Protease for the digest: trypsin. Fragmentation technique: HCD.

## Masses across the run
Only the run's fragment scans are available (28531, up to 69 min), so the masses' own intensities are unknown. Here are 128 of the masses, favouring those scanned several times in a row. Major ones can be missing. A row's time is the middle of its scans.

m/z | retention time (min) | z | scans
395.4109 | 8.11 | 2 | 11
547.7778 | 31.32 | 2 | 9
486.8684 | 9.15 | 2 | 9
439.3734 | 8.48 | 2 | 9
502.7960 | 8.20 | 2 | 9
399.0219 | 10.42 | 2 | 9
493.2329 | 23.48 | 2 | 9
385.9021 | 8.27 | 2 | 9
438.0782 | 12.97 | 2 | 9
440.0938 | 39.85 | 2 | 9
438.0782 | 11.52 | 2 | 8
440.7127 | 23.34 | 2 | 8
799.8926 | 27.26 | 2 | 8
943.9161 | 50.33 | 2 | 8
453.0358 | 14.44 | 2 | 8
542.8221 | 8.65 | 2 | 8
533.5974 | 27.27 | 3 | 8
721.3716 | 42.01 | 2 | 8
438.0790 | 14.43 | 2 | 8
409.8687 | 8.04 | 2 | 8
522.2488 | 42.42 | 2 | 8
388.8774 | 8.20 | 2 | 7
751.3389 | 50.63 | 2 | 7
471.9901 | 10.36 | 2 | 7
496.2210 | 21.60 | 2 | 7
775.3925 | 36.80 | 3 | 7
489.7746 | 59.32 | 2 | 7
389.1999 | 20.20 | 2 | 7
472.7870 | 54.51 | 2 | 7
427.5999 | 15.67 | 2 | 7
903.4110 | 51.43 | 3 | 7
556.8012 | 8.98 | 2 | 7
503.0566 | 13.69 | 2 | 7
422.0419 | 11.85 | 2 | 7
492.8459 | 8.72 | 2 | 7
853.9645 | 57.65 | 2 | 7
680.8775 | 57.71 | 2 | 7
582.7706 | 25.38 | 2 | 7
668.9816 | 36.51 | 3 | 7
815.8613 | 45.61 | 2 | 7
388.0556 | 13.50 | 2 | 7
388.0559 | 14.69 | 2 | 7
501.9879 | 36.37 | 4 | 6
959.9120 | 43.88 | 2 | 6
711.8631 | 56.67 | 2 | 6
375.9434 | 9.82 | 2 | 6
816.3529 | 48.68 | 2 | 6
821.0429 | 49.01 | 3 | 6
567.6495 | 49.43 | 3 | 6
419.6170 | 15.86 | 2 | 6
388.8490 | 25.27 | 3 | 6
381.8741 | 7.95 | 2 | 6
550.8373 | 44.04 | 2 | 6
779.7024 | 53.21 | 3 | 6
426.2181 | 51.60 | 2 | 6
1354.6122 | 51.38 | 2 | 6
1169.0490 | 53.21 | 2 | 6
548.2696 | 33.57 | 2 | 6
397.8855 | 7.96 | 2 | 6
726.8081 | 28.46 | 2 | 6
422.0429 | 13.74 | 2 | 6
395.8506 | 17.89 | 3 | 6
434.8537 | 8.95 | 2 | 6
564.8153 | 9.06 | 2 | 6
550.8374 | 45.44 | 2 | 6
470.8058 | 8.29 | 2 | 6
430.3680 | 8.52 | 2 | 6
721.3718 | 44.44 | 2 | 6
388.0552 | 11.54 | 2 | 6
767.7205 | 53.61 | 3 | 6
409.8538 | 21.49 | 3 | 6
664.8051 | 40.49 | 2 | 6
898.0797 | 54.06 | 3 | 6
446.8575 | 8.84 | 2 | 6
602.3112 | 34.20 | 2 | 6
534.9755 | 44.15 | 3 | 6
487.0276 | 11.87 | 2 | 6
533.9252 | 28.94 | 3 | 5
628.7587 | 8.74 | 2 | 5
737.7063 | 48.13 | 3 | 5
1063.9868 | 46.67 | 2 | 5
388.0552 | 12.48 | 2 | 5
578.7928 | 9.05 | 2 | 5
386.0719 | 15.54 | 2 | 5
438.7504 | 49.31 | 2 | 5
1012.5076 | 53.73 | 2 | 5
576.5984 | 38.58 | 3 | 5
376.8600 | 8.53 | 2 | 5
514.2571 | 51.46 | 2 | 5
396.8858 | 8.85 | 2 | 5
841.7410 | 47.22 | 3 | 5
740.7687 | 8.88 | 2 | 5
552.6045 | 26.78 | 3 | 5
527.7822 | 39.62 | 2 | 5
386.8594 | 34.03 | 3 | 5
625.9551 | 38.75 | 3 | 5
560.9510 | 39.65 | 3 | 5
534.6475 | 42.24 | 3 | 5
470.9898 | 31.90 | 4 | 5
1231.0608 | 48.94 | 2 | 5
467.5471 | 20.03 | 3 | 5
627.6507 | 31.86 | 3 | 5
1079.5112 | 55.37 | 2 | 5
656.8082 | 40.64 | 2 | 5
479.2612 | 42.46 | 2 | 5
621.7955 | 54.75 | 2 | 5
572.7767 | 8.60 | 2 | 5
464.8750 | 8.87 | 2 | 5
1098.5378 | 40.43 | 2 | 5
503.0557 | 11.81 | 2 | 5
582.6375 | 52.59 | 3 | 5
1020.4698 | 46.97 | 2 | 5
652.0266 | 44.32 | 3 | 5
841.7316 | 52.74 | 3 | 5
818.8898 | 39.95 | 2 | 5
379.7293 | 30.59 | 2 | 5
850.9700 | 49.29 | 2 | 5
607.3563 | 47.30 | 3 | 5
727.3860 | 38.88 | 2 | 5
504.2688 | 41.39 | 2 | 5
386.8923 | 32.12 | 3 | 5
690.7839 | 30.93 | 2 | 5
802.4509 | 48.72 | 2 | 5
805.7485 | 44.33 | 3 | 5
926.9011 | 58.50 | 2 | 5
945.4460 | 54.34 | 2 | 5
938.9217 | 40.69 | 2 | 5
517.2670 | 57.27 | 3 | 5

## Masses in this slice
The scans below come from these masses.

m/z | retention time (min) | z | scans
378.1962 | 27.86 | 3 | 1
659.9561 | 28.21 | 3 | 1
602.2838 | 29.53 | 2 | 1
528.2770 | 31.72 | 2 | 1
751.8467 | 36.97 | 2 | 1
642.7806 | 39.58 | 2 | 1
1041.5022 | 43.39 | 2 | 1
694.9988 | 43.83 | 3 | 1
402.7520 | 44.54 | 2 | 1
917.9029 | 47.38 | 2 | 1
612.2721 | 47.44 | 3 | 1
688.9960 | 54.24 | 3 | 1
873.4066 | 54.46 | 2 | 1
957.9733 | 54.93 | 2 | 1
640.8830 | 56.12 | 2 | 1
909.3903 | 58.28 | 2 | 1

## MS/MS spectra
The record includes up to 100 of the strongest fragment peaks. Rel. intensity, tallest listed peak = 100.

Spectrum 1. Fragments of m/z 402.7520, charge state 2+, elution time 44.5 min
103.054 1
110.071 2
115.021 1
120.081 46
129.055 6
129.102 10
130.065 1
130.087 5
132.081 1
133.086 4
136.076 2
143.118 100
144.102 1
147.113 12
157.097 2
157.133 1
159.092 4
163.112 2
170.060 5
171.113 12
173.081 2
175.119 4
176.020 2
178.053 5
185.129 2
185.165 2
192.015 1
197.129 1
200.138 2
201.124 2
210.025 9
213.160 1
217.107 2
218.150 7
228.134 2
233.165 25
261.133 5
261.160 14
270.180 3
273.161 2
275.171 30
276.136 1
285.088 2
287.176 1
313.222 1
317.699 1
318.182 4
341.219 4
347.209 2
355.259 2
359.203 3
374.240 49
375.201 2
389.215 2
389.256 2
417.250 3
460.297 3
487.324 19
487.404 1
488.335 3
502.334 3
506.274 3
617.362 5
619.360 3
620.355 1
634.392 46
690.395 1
Interpretation: GIFIVGAK (confidence 95%)
Peak assignments:
* 143.118 = a2
* 374.240 = y4
* 634.392 = y6
* 120.081 = imm(F)
* 275.171 = y3
* 233.165 = int. IF-CO
* 487.324 = y5
* 261.160 = int. IF
* 147.113 = y1
* 171.113 = b2
* 129.102 = y1-H2O
* 218.150 = y2
* 617.362 = y6-NH3
* 130.087 = y1-NH3
* 341.219 = int. IVGA
* 318.182 = b3
* 417.250 = int. FIVG
* 270.180 = int. IVG
* 200.138 = y2-H2O
* 157.097 = int. VG
* 228.134 = int. VGA
* 185.165 = int. IV-CO
* 201.124 = y2-NH3
* 213.160 = int. IV
* 317.699 = y6 2+

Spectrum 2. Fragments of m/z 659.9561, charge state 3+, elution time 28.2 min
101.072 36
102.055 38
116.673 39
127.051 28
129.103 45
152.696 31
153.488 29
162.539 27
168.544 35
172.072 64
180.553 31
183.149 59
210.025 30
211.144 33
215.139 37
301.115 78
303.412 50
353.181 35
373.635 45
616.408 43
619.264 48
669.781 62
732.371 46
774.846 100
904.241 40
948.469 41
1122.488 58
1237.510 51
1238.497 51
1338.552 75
Interpretation: NGEEPLTN[+0.9840]GNSDEESKEK (confidence 90%)
Peak assignments:
* 774.846 = y14 2+
* 301.115 = b3
* 1338.552 = y12
* 172.072 = b2
* 669.781 = y12 2+
* 1122.488 = y10
* 1237.510 = y11
* 619.264 = y11 2+
* 129.103 = y1-H2O
* 102.055 = imm(E)

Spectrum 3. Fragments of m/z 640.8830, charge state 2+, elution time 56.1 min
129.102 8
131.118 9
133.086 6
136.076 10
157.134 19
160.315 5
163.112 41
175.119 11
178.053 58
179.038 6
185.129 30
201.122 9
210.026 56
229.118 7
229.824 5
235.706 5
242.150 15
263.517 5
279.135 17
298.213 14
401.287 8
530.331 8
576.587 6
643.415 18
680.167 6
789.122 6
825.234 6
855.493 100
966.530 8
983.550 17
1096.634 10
Interpretation: ALLQPDIELLR (confidence 99%)
Peak assignments:
* 855.493 = y7
* 185.129 = b2
* 157.134 = a2
* 643.415 = y5
* 983.550 = y8
* 242.150 = int. LQ
* 298.213 = b3
* 175.119 = y1
* 1096.634 = y9
* 201.122 = int. DI-CO
* 966.530 = y8-NH3
* 401.287 = y3
* 530.331 = y4
* 229.118 = int. DI

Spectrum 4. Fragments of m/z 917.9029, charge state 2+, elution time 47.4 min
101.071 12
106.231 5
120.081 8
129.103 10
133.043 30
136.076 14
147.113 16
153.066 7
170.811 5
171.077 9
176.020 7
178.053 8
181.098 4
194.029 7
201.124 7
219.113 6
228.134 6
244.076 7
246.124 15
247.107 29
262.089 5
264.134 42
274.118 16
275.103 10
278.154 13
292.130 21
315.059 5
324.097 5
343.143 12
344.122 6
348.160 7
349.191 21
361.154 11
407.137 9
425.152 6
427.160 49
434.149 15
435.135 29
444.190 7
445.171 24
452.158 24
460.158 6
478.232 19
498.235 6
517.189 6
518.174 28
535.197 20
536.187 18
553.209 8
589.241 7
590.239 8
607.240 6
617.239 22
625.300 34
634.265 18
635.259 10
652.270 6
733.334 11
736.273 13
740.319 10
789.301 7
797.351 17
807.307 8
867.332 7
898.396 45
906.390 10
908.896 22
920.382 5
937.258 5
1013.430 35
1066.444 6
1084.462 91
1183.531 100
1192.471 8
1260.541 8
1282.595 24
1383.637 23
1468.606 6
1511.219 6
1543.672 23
Interpretation: QYC[+57.0215]TVVADTGDFEAMK (confidence 99%)
Peak assignments:
* 1183.531 = y11
* 1084.462 = y10
* 898.396 = y8
* 264.134 = a2
* 1013.430 = y9
* 625.300 = y5
* 133.043 = imm(C(cam))
* 435.135 = b3-NH3
* 1282.595 = y12
* 452.158 = b3
* 1543.672 = y14
* 1383.637 = y13
* 908.896 = parent-H2O 2+
* 292.130 = b2
* 349.191 = y3
* 535.197 = b4-H2O
* 478.232 = y4
* 536.187 = b4-NH3
* 634.265 = b5-H2O
* 797.351 = y7
* 274.118 = b2-H2O
* 147.113 = y1
* 434.149 = b3-H2O
* 136.076 = imm(Y)
* 278.154 = y2
* 343.143 = int. C[+57.0215]TV-H2O
* 101.071 = a1
* 733.334 = b6-H2O
* 361.154 = int. C[+57.0215]TV
* 635.259 = b5-NH3
* 129.103 = y1-H2O
* 275.103 = b2-NH3
* 740.319 = y6
* 407.137 = int. YC[+57.0215]T-H2O
* 553.209 = b4
* 120.081 = imm(F)
* 201.124 = int. TV
* 1066.444 = y10-H2O
* 425.152 = int. YC[+57.0215]T
* 652.270 = b5
* 1468.606 = b13-H2O
* 920.382 = b8-NH3

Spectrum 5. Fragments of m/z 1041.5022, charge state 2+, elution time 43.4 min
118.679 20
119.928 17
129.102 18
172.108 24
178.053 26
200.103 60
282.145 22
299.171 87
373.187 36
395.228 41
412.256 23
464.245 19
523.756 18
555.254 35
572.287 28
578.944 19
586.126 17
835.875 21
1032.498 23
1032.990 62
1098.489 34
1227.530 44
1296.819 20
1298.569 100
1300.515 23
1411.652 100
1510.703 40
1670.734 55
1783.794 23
Interpretation: QAVLC[+57.0215]VLAENC[+57.0215]DEAAYKK (confidence 90%)
Peak assignments:
* 1298.569 = y11
* 1411.652 = y12
* 299.171 = b3
* 1032.990 = parent-NH3 2+
* 200.103 = b2
* 1227.530 = y10
* 395.228 = b4-NH3
* 373.187 = int. VLC[+57.0215]
* 555.254 = b5-NH3
* 1098.489 = y9
* 572.287 = b5
* 172.108 = a2
* 1032.498 = parent-H2O 2+
* 412.256 = b4
* 282.145 = b3-NH3
* 835.875 = y14 2+
* 129.102 = y1-H2O

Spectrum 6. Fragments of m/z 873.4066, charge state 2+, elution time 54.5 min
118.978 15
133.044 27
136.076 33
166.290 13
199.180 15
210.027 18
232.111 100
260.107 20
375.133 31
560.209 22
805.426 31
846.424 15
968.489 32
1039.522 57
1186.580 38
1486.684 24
Interpretation: C[+57.0215]VDNAFAYTTDDLLK (confidence 90%)
Peak assignments:
* 232.111 = a2
* 1039.522 = y9
* 1186.580 = y10
* 136.076 = imm(Y)
* 968.489 = y8
* 375.133 = b3
* 805.426 = y7
* 133.044 = a1
* 1486.684 = y13
* 560.209 = b5
* 260.107 = b2

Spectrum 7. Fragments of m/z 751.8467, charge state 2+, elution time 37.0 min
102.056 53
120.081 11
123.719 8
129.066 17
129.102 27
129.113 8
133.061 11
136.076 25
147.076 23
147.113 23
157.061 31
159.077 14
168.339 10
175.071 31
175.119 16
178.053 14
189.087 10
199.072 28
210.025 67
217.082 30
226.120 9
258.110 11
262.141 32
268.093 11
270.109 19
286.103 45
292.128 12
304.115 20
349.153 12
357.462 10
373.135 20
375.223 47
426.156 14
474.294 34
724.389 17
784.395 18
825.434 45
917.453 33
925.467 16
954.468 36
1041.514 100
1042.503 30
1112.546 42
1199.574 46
Interpretation: SSESASETSYVLDK (confidence 99%)
Peak assignments:
* 1041.514 = y9
* 102.056 = imm(E)
* 375.223 = y3
* 1199.574 = y11
* 825.434 = y7
* 286.103 = b3-H2O
* 1112.546 = y10
* 954.468 = y8
* 474.294 = y4
* 262.141 = y2
* 157.061 = b2-H2O
* 175.071 = b2
* 217.082 = int. SE
* 199.072 = int. SE-H2O
* 129.102 = y1-H2O
* 136.076 = imm(Y)
* 147.076 = a2
* 147.113 = y1
* 373.135 = b4-H2O
* 304.115 = b3
* 724.389 = y6
* 159.077 = int. SA
* 189.087 = int. TS

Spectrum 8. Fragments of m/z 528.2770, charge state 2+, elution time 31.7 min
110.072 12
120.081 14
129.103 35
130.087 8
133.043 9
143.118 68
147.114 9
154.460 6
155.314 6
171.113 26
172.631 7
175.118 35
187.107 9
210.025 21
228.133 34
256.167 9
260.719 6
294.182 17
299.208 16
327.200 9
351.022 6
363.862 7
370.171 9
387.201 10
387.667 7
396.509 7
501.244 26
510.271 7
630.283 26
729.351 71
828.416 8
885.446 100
Interpretation: AVGVVENPDR (confidence 99%)
Peak assignments:
* 885.446 = y8
* 729.351 = y6
* 143.118 = a2
* 175.118 = y1
* 228.133 = b3
* 630.283 = y5
* 501.244 = y4
* 171.113 = b2
* 299.208 = a4
* 387.201 = y3
* 370.171 = y3-NH3
* 327.200 = b4
* 256.167 = int. VGV
* 828.416 = y7

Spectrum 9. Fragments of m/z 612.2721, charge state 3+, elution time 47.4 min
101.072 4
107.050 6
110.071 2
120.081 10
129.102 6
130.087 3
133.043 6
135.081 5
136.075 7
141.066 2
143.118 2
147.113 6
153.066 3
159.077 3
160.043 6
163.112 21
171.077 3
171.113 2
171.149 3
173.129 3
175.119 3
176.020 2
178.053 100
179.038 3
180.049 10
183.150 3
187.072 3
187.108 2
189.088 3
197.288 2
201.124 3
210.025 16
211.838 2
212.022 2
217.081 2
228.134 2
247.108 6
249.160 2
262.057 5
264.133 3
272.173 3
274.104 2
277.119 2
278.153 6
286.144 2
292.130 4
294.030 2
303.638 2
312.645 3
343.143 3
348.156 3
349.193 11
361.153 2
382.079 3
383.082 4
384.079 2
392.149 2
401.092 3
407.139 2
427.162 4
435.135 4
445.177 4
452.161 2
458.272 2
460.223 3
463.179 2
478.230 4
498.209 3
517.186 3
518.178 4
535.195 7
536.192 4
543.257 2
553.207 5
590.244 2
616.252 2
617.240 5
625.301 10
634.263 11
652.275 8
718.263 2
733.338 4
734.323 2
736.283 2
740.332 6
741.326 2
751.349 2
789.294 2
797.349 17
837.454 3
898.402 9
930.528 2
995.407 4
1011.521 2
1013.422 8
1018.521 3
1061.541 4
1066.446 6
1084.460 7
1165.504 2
The same neutral mass as scan 4, in a different charge state and at about the same time. Recurring here: that scan's y3, y4, y5, y6, y7, y8, y9 and y10.
Interpretation: QYC[+57.0215]TVVADTGDFEAMK (confidence 99%)
Peak assignments:
* 797.349 = y7
* 349.193 = y3
* 634.263 = b5-H2O
* 625.301 = y5
* 120.081 = imm(F)
* 898.402 = y8
* 652.275 = b5
* 1013.422 = y9
* 136.075 = imm(Y)
* 535.195 = b4-H2O
* 1084.460 = y10
* 147.113 = y1
* 133.043 = imm(C(cam))
* 278.153 = y2
* 129.102 = y1-H2O
* 1066.446 = y10-H2O
* 740.332 = y6
* 553.207 = b4
* 995.407 = y9-H2O
* 435.135 = b3-NH3
* 733.338 = b6-H2O
* 292.130 = b2
* 478.230 = y4
* 101.072 = a1
* 348.156 = int. FEA
* 130.087 = y1-NH3
* 343.143 = int. C[+57.0215]TV-H2O
* 264.133 = a2
* 498.209 = y9-H2O 2+
* 460.223 = y4-H2O
* 452.161 = b3
* 361.153 = int. C[+57.0215]TV
* 751.349 = b6
* 1165.504 = y11-H2O
* 463.179 = int. DFEA
* 274.104 = int. DTG
* 734.323 = b6-NH3

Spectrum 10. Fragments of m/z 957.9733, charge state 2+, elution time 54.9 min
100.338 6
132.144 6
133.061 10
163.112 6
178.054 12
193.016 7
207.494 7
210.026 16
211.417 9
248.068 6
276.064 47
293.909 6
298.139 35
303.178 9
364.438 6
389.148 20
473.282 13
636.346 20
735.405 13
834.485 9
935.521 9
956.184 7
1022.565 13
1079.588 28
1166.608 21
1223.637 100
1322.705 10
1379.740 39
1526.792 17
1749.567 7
Interpretation: DC[+57.0215]IFGVGSGSTVVYAVQR (confidence 99%)
Peak assignments:
* 1223.637 = y12
* 276.064 = b2
* 1379.740 = y14
* 1079.588 = y10
* 1166.608 = y11
* 389.148 = b3
* 636.346 = y5
* 1526.792 = y15
* 735.405 = y6
* 1022.565 = y9
* 473.282 = y4
* 1322.705 = y13
* 935.521 = y8
* 303.178 = y2
* 834.485 = y7
* 248.068 = a2

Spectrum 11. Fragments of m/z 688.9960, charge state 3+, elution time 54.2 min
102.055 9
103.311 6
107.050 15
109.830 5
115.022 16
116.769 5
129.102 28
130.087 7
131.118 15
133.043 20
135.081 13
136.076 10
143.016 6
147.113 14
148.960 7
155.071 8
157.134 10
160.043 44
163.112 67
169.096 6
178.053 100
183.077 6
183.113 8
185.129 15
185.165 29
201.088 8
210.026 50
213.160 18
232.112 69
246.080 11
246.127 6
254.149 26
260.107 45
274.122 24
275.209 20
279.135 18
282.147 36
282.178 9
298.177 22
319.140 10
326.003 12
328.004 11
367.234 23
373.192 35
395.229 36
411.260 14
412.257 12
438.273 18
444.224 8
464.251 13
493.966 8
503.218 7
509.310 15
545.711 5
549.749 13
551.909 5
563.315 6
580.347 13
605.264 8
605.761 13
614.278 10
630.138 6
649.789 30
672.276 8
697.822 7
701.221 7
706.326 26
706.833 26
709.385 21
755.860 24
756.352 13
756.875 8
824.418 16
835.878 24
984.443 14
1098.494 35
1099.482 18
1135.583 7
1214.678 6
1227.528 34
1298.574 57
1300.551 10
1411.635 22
Relative to scan 5, this peptide measures about 17.02 Da lighter. The peaks in common include that scan's y9, y10, y11, y12 and y14 2+. Shifted by that mass: that scan's b2 to 183.077, b3 to 282.147, b4 to 395.229.
Interpretation: [-17.0265]-QAVLC[+57.0215]VLAENC[+57.0215]DEAAYKK (confidence 99%)
Peak assignments:
* 1298.574 = y11
* 282.147 = b3
* 395.229 = b4
* 373.192 = int. VLC[+57.0215]
* 1098.494 = y9
* 1227.528 = y10
* 649.789 = y11 2+
* 129.102 = y1-H2O
* 706.326 = y12 2+
* 706.833 = y12 2+ M+1
* 254.149 = a3
* 755.860 = y13 2+
* 835.878 = y14 2+
* 367.234 = a4
* 1411.635 = y12
* 709.385 = y6
* 133.043 = imm(C(cam))
* 275.209 = y2
* 438.273 = y3
* 824.418 = y7
* 509.310 = y4
* 147.113 = y1
* 984.443 = y8
* 549.749 = y9 2+
* 580.347 = y5
* 605.761 = y10-NH3 2+
* 614.278 = y10 2+
* 136.076 = imm(Y)
* 102.055 = imm(E)
* 605.264 = y10-H2O 2+
* 697.822 = y12-NH3 2+
* 130.087 = y1-NH3
* 183.077 = b2
* 563.315 = y5-NH3

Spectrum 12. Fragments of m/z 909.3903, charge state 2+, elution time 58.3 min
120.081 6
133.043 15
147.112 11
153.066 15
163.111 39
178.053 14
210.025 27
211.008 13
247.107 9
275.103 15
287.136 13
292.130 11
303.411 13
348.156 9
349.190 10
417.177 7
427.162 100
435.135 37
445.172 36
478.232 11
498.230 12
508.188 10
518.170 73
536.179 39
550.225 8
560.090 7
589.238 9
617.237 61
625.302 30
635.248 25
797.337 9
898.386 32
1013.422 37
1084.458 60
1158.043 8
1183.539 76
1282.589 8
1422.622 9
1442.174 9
Compared with scan 4, this peptide measures about 17.03 Da lighter. Recurring here: that scan's y4, y5, y7, y8, y9, y10, y11 and y12. Moved by the same mass: that scan's b2 to 275.103, b3 to 435.135, b4 to 536.179, b5 to 635.248.
Interpretation: [-17.0265]-QYC[+57.0215]TVVADTGDFEAMK (confidence 99%)
Peak assignments:
* 1183.539 = y11
* 518.170 = b4-H2O
* 617.237 = b5-H2O
* 1084.458 = y10
* 536.179 = b4
* 1013.422 = y9
* 435.135 = b3
* 898.386 = y8
* 625.302 = y5
* 635.248 = b5
* 133.043 = imm(C(cam))
* 275.103 = b2
* 147.112 = y1
* 478.232 = y4
* 349.190 = y3
* 508.188 = a4
* 797.337 = y7
* 348.156 = int. FEA
* 247.107 = a2
* 1282.589 = y12
* 120.081 = imm(F)

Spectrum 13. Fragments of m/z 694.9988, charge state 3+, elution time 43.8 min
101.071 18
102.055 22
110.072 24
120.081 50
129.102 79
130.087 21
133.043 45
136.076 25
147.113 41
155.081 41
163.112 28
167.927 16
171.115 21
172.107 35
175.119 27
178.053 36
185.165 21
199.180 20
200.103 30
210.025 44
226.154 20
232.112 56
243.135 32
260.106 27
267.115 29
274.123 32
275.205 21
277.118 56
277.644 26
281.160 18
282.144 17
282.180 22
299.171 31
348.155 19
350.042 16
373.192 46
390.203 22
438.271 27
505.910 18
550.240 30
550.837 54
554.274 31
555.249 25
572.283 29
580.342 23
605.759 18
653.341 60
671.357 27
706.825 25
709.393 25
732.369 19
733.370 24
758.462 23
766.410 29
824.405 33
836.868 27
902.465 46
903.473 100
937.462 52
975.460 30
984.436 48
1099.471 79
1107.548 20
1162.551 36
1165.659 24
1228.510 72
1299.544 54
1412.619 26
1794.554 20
Compared with scan 5, this peptide measures about 0.98 Da heavier. Recurring here: scan 5's b2, b3 and b5. Moved by the same mass: scan 5's y9 to 1099.471, y10 to 1228.510, y11 to 1299.544, y12 to 1412.619.
Interpretation: QAVLC[+57.0215]VLAEN[+0.9840]C[+57.0215]DEAAYKK (confidence 99%)
Peak assignments:
* 129.102 = y1-H2O
* 1099.471 = y9
* 1228.510 = y10
* 653.341 = b6-H2O
* 1299.544 = y11
* 984.436 = y8
* 373.192 = int. VLC[+57.0215]
* 133.043 = imm(C(cam))
* 147.113 = y1
* 172.107 = a2
* 824.405 = y7
* 299.171 = b3
* 554.274 = b5-H2O
* 550.240 = y9 2+
* 200.103 = b2
* 572.283 = b5
* 438.271 = y3
* 671.357 = b6
* 1412.619 = y12
* 555.249 = b5-NH3
* 136.076 = imm(Y)
* 706.825 = y12 2+
* 709.393 = y6
* 580.342 = y5
* 102.055 = imm(E)
* 275.205 = y2
* 130.087 = y1-NH3
* 605.759 = y10-H2O 2+
* 281.160 = b3-H2O
* 101.071 = a1
* 282.144 = b3-NH3

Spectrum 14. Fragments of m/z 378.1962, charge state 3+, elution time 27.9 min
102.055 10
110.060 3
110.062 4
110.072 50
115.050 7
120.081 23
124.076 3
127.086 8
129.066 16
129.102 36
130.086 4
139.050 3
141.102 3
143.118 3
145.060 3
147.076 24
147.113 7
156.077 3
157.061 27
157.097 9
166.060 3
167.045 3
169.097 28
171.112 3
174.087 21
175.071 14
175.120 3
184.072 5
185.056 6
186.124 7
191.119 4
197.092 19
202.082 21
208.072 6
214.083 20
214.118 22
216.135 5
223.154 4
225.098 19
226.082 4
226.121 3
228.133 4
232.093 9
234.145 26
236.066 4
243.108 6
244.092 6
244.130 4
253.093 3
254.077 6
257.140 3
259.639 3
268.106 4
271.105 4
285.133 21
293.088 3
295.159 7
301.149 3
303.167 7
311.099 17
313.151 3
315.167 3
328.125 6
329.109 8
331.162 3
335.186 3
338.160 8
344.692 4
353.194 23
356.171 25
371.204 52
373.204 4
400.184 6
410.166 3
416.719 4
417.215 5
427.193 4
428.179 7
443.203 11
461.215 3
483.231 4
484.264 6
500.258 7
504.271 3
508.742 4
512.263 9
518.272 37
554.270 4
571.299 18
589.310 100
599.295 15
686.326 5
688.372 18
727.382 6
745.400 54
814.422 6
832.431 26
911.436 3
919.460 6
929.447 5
Interpretation: VNSSGVAFHSK (confidence 99%)
Peak assignments:
* 589.310 = y5
* 745.400 = y7
* 371.204 = y3
* 110.072 = imm(H)
* 518.272 = y4
* 129.102 = y1-H2O
* 157.061 = int. SS-H2O
* 832.431 = y8
* 234.145 = y2
* 356.171 = int. AFH
* 147.076 = int. SS-CO
* 120.081 = imm(F)
* 353.194 = y3-H2O
* 214.118 = b2
* 174.087 = int. NS-CO
* 202.082 = int. NS
* 285.133 = int. FH
* 214.083 = int. SSG-H2O
* 225.098 = int. HS
* 197.092 = b2-NH3
* 688.372 = y6
* 571.299 = y5-H2O
* 175.071 = int. SS
* 443.203 = int. AFHS
* 157.097 = int. GV
* 232.093 = int. SSG
* 295.159 = y5 2+
* 186.124 = a2
* 500.258 = y4-H2O
* 147.113 = y1
* 428.179 = b5-NH3
* 814.422 = y8-H2O
* 727.382 = y7-H2O
* 919.460 = y9
* 184.072 = int. NS-H2O
* 216.135 = y2-H2O
* 130.086 = y1-NH3
* 373.204 = y7 2+
* 344.692 = y6 2+
* 416.719 = y8 2+
* 244.130 = int. SGV
* 508.742 = y10-NH3 2+
* 427.193 = b5-H2O
* 228.133 = int. GVA
* 143.118 = int. VA-CO
* 331.162 = int. SSGV
* 259.639 = y4 2+
* 315.167 = int. SGVA
* 145.060 = int. SG
* 171.112 = int. VA
* 301.149 = b3
* 257.140 = int. FH-CO
* 226.121 = int. SGV-H2O

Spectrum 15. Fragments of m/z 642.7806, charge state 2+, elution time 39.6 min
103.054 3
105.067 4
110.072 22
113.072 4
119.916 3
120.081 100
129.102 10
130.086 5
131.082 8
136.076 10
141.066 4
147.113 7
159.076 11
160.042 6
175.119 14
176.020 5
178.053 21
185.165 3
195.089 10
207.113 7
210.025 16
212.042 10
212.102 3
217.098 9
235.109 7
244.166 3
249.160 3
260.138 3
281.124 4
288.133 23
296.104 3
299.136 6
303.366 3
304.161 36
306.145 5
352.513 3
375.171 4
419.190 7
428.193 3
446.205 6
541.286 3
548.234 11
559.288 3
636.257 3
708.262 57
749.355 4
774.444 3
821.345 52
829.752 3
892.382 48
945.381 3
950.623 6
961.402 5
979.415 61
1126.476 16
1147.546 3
Interpretation: GTFSALC[+57.0215]EDER (confidence 99%)
Peak assignments:
* 120.081 = imm(F)
* 979.415 = y8
* 708.262 = y5
* 821.345 = y6
* 892.382 = y7
* 304.161 = y2
* 288.133 = b3-H2O
* 1126.476 = y9
* 175.119 = y1
* 159.076 = b2
* 548.234 = y4
* 217.098 = int. FS-H2O
* 131.082 = a2
* 419.190 = y3
* 207.113 = int. FS-CO
* 235.109 = int. FS
* 446.205 = b5-H2O
* 306.145 = b3
* 961.402 = y8-H2O
* 141.066 = b2-H2O
* 559.288 = b6-H2O

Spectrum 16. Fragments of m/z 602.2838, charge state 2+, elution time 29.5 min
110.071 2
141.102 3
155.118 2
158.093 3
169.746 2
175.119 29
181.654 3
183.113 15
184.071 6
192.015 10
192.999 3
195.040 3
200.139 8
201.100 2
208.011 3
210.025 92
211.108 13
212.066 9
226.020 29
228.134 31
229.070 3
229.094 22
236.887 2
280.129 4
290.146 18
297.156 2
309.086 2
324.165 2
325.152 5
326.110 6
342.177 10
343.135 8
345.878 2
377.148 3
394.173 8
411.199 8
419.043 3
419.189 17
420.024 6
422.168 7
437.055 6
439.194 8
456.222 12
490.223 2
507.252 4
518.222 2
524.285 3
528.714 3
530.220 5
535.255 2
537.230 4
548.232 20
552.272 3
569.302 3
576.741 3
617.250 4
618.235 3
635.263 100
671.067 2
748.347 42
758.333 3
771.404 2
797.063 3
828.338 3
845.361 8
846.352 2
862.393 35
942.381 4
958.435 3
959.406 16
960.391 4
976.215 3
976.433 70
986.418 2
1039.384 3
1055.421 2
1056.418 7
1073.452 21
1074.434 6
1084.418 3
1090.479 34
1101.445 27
Interpretation: INNNLSEEDR (confidence 99%)
Peak assignments:
* 635.263 = y5
* 976.433 = y8
* 748.347 = y6
* 862.393 = y7
* 1090.479 = y9
* 228.134 = b2
* 175.119 = y1
* 229.094 = int. NN
* 1073.452 = y9-NH3
* 548.232 = y4
* 290.146 = y2
* 419.189 = y3
* 959.406 = y8-NH3
* 211.108 = b2-NH3
* 456.222 = b4
* 342.177 = b3
* 343.135 = int. NNN
* 845.361 = y7-NH3
* 439.194 = b4-NH3
* 200.139 = a2
* 325.152 = b3-NH3
* 530.220 = y4-H2O
* 617.250 = y5-H2O
* 537.230 = y9-NH3 2+
* 569.302 = b5
* 618.235 = y5-NH3
* 158.093 = y1-NH3
* 324.165 = b3-H2O
* 201.100 = int. NN-CO

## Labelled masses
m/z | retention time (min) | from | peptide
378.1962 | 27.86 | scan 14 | VNSSGVAFHSK
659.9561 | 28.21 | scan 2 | NGEEPLTN[+0.9840]GNSDEESKEK
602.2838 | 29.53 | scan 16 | INNNLSEEDR
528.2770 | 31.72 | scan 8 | AVGVVENPDR
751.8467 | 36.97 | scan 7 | SSESASETSYVLDK
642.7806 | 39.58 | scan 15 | GTFSALC[+57.0215]EDER
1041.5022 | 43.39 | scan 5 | QAVLC[+57.0215]VLAENC[+57.0215]DEAAYKK
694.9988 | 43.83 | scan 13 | QAVLC[+57.0215]VLAEN[+0.9840]C[+57.0215]DEAAYKK
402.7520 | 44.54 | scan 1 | GIFIVGAK
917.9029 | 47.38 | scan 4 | QYC[+57.0215]TVVADTGDFEAMK
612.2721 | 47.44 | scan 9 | QYC[+57.0215]TVVADTGDFEAMK
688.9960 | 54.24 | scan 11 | [-17.0265]-QAVLC[+57.0215]VLAENC[+57.0215]DEAAYKK
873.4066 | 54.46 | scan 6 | C[+57.0215]VDNAFAYTTDDLLK
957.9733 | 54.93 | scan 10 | DC[+57.0215]IFGVGSGSTVVYAVQR
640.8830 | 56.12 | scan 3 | ALLQPDIELLR
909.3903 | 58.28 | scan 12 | [-17.0265]-QYC[+57.0215]TVVADTGDFEAMK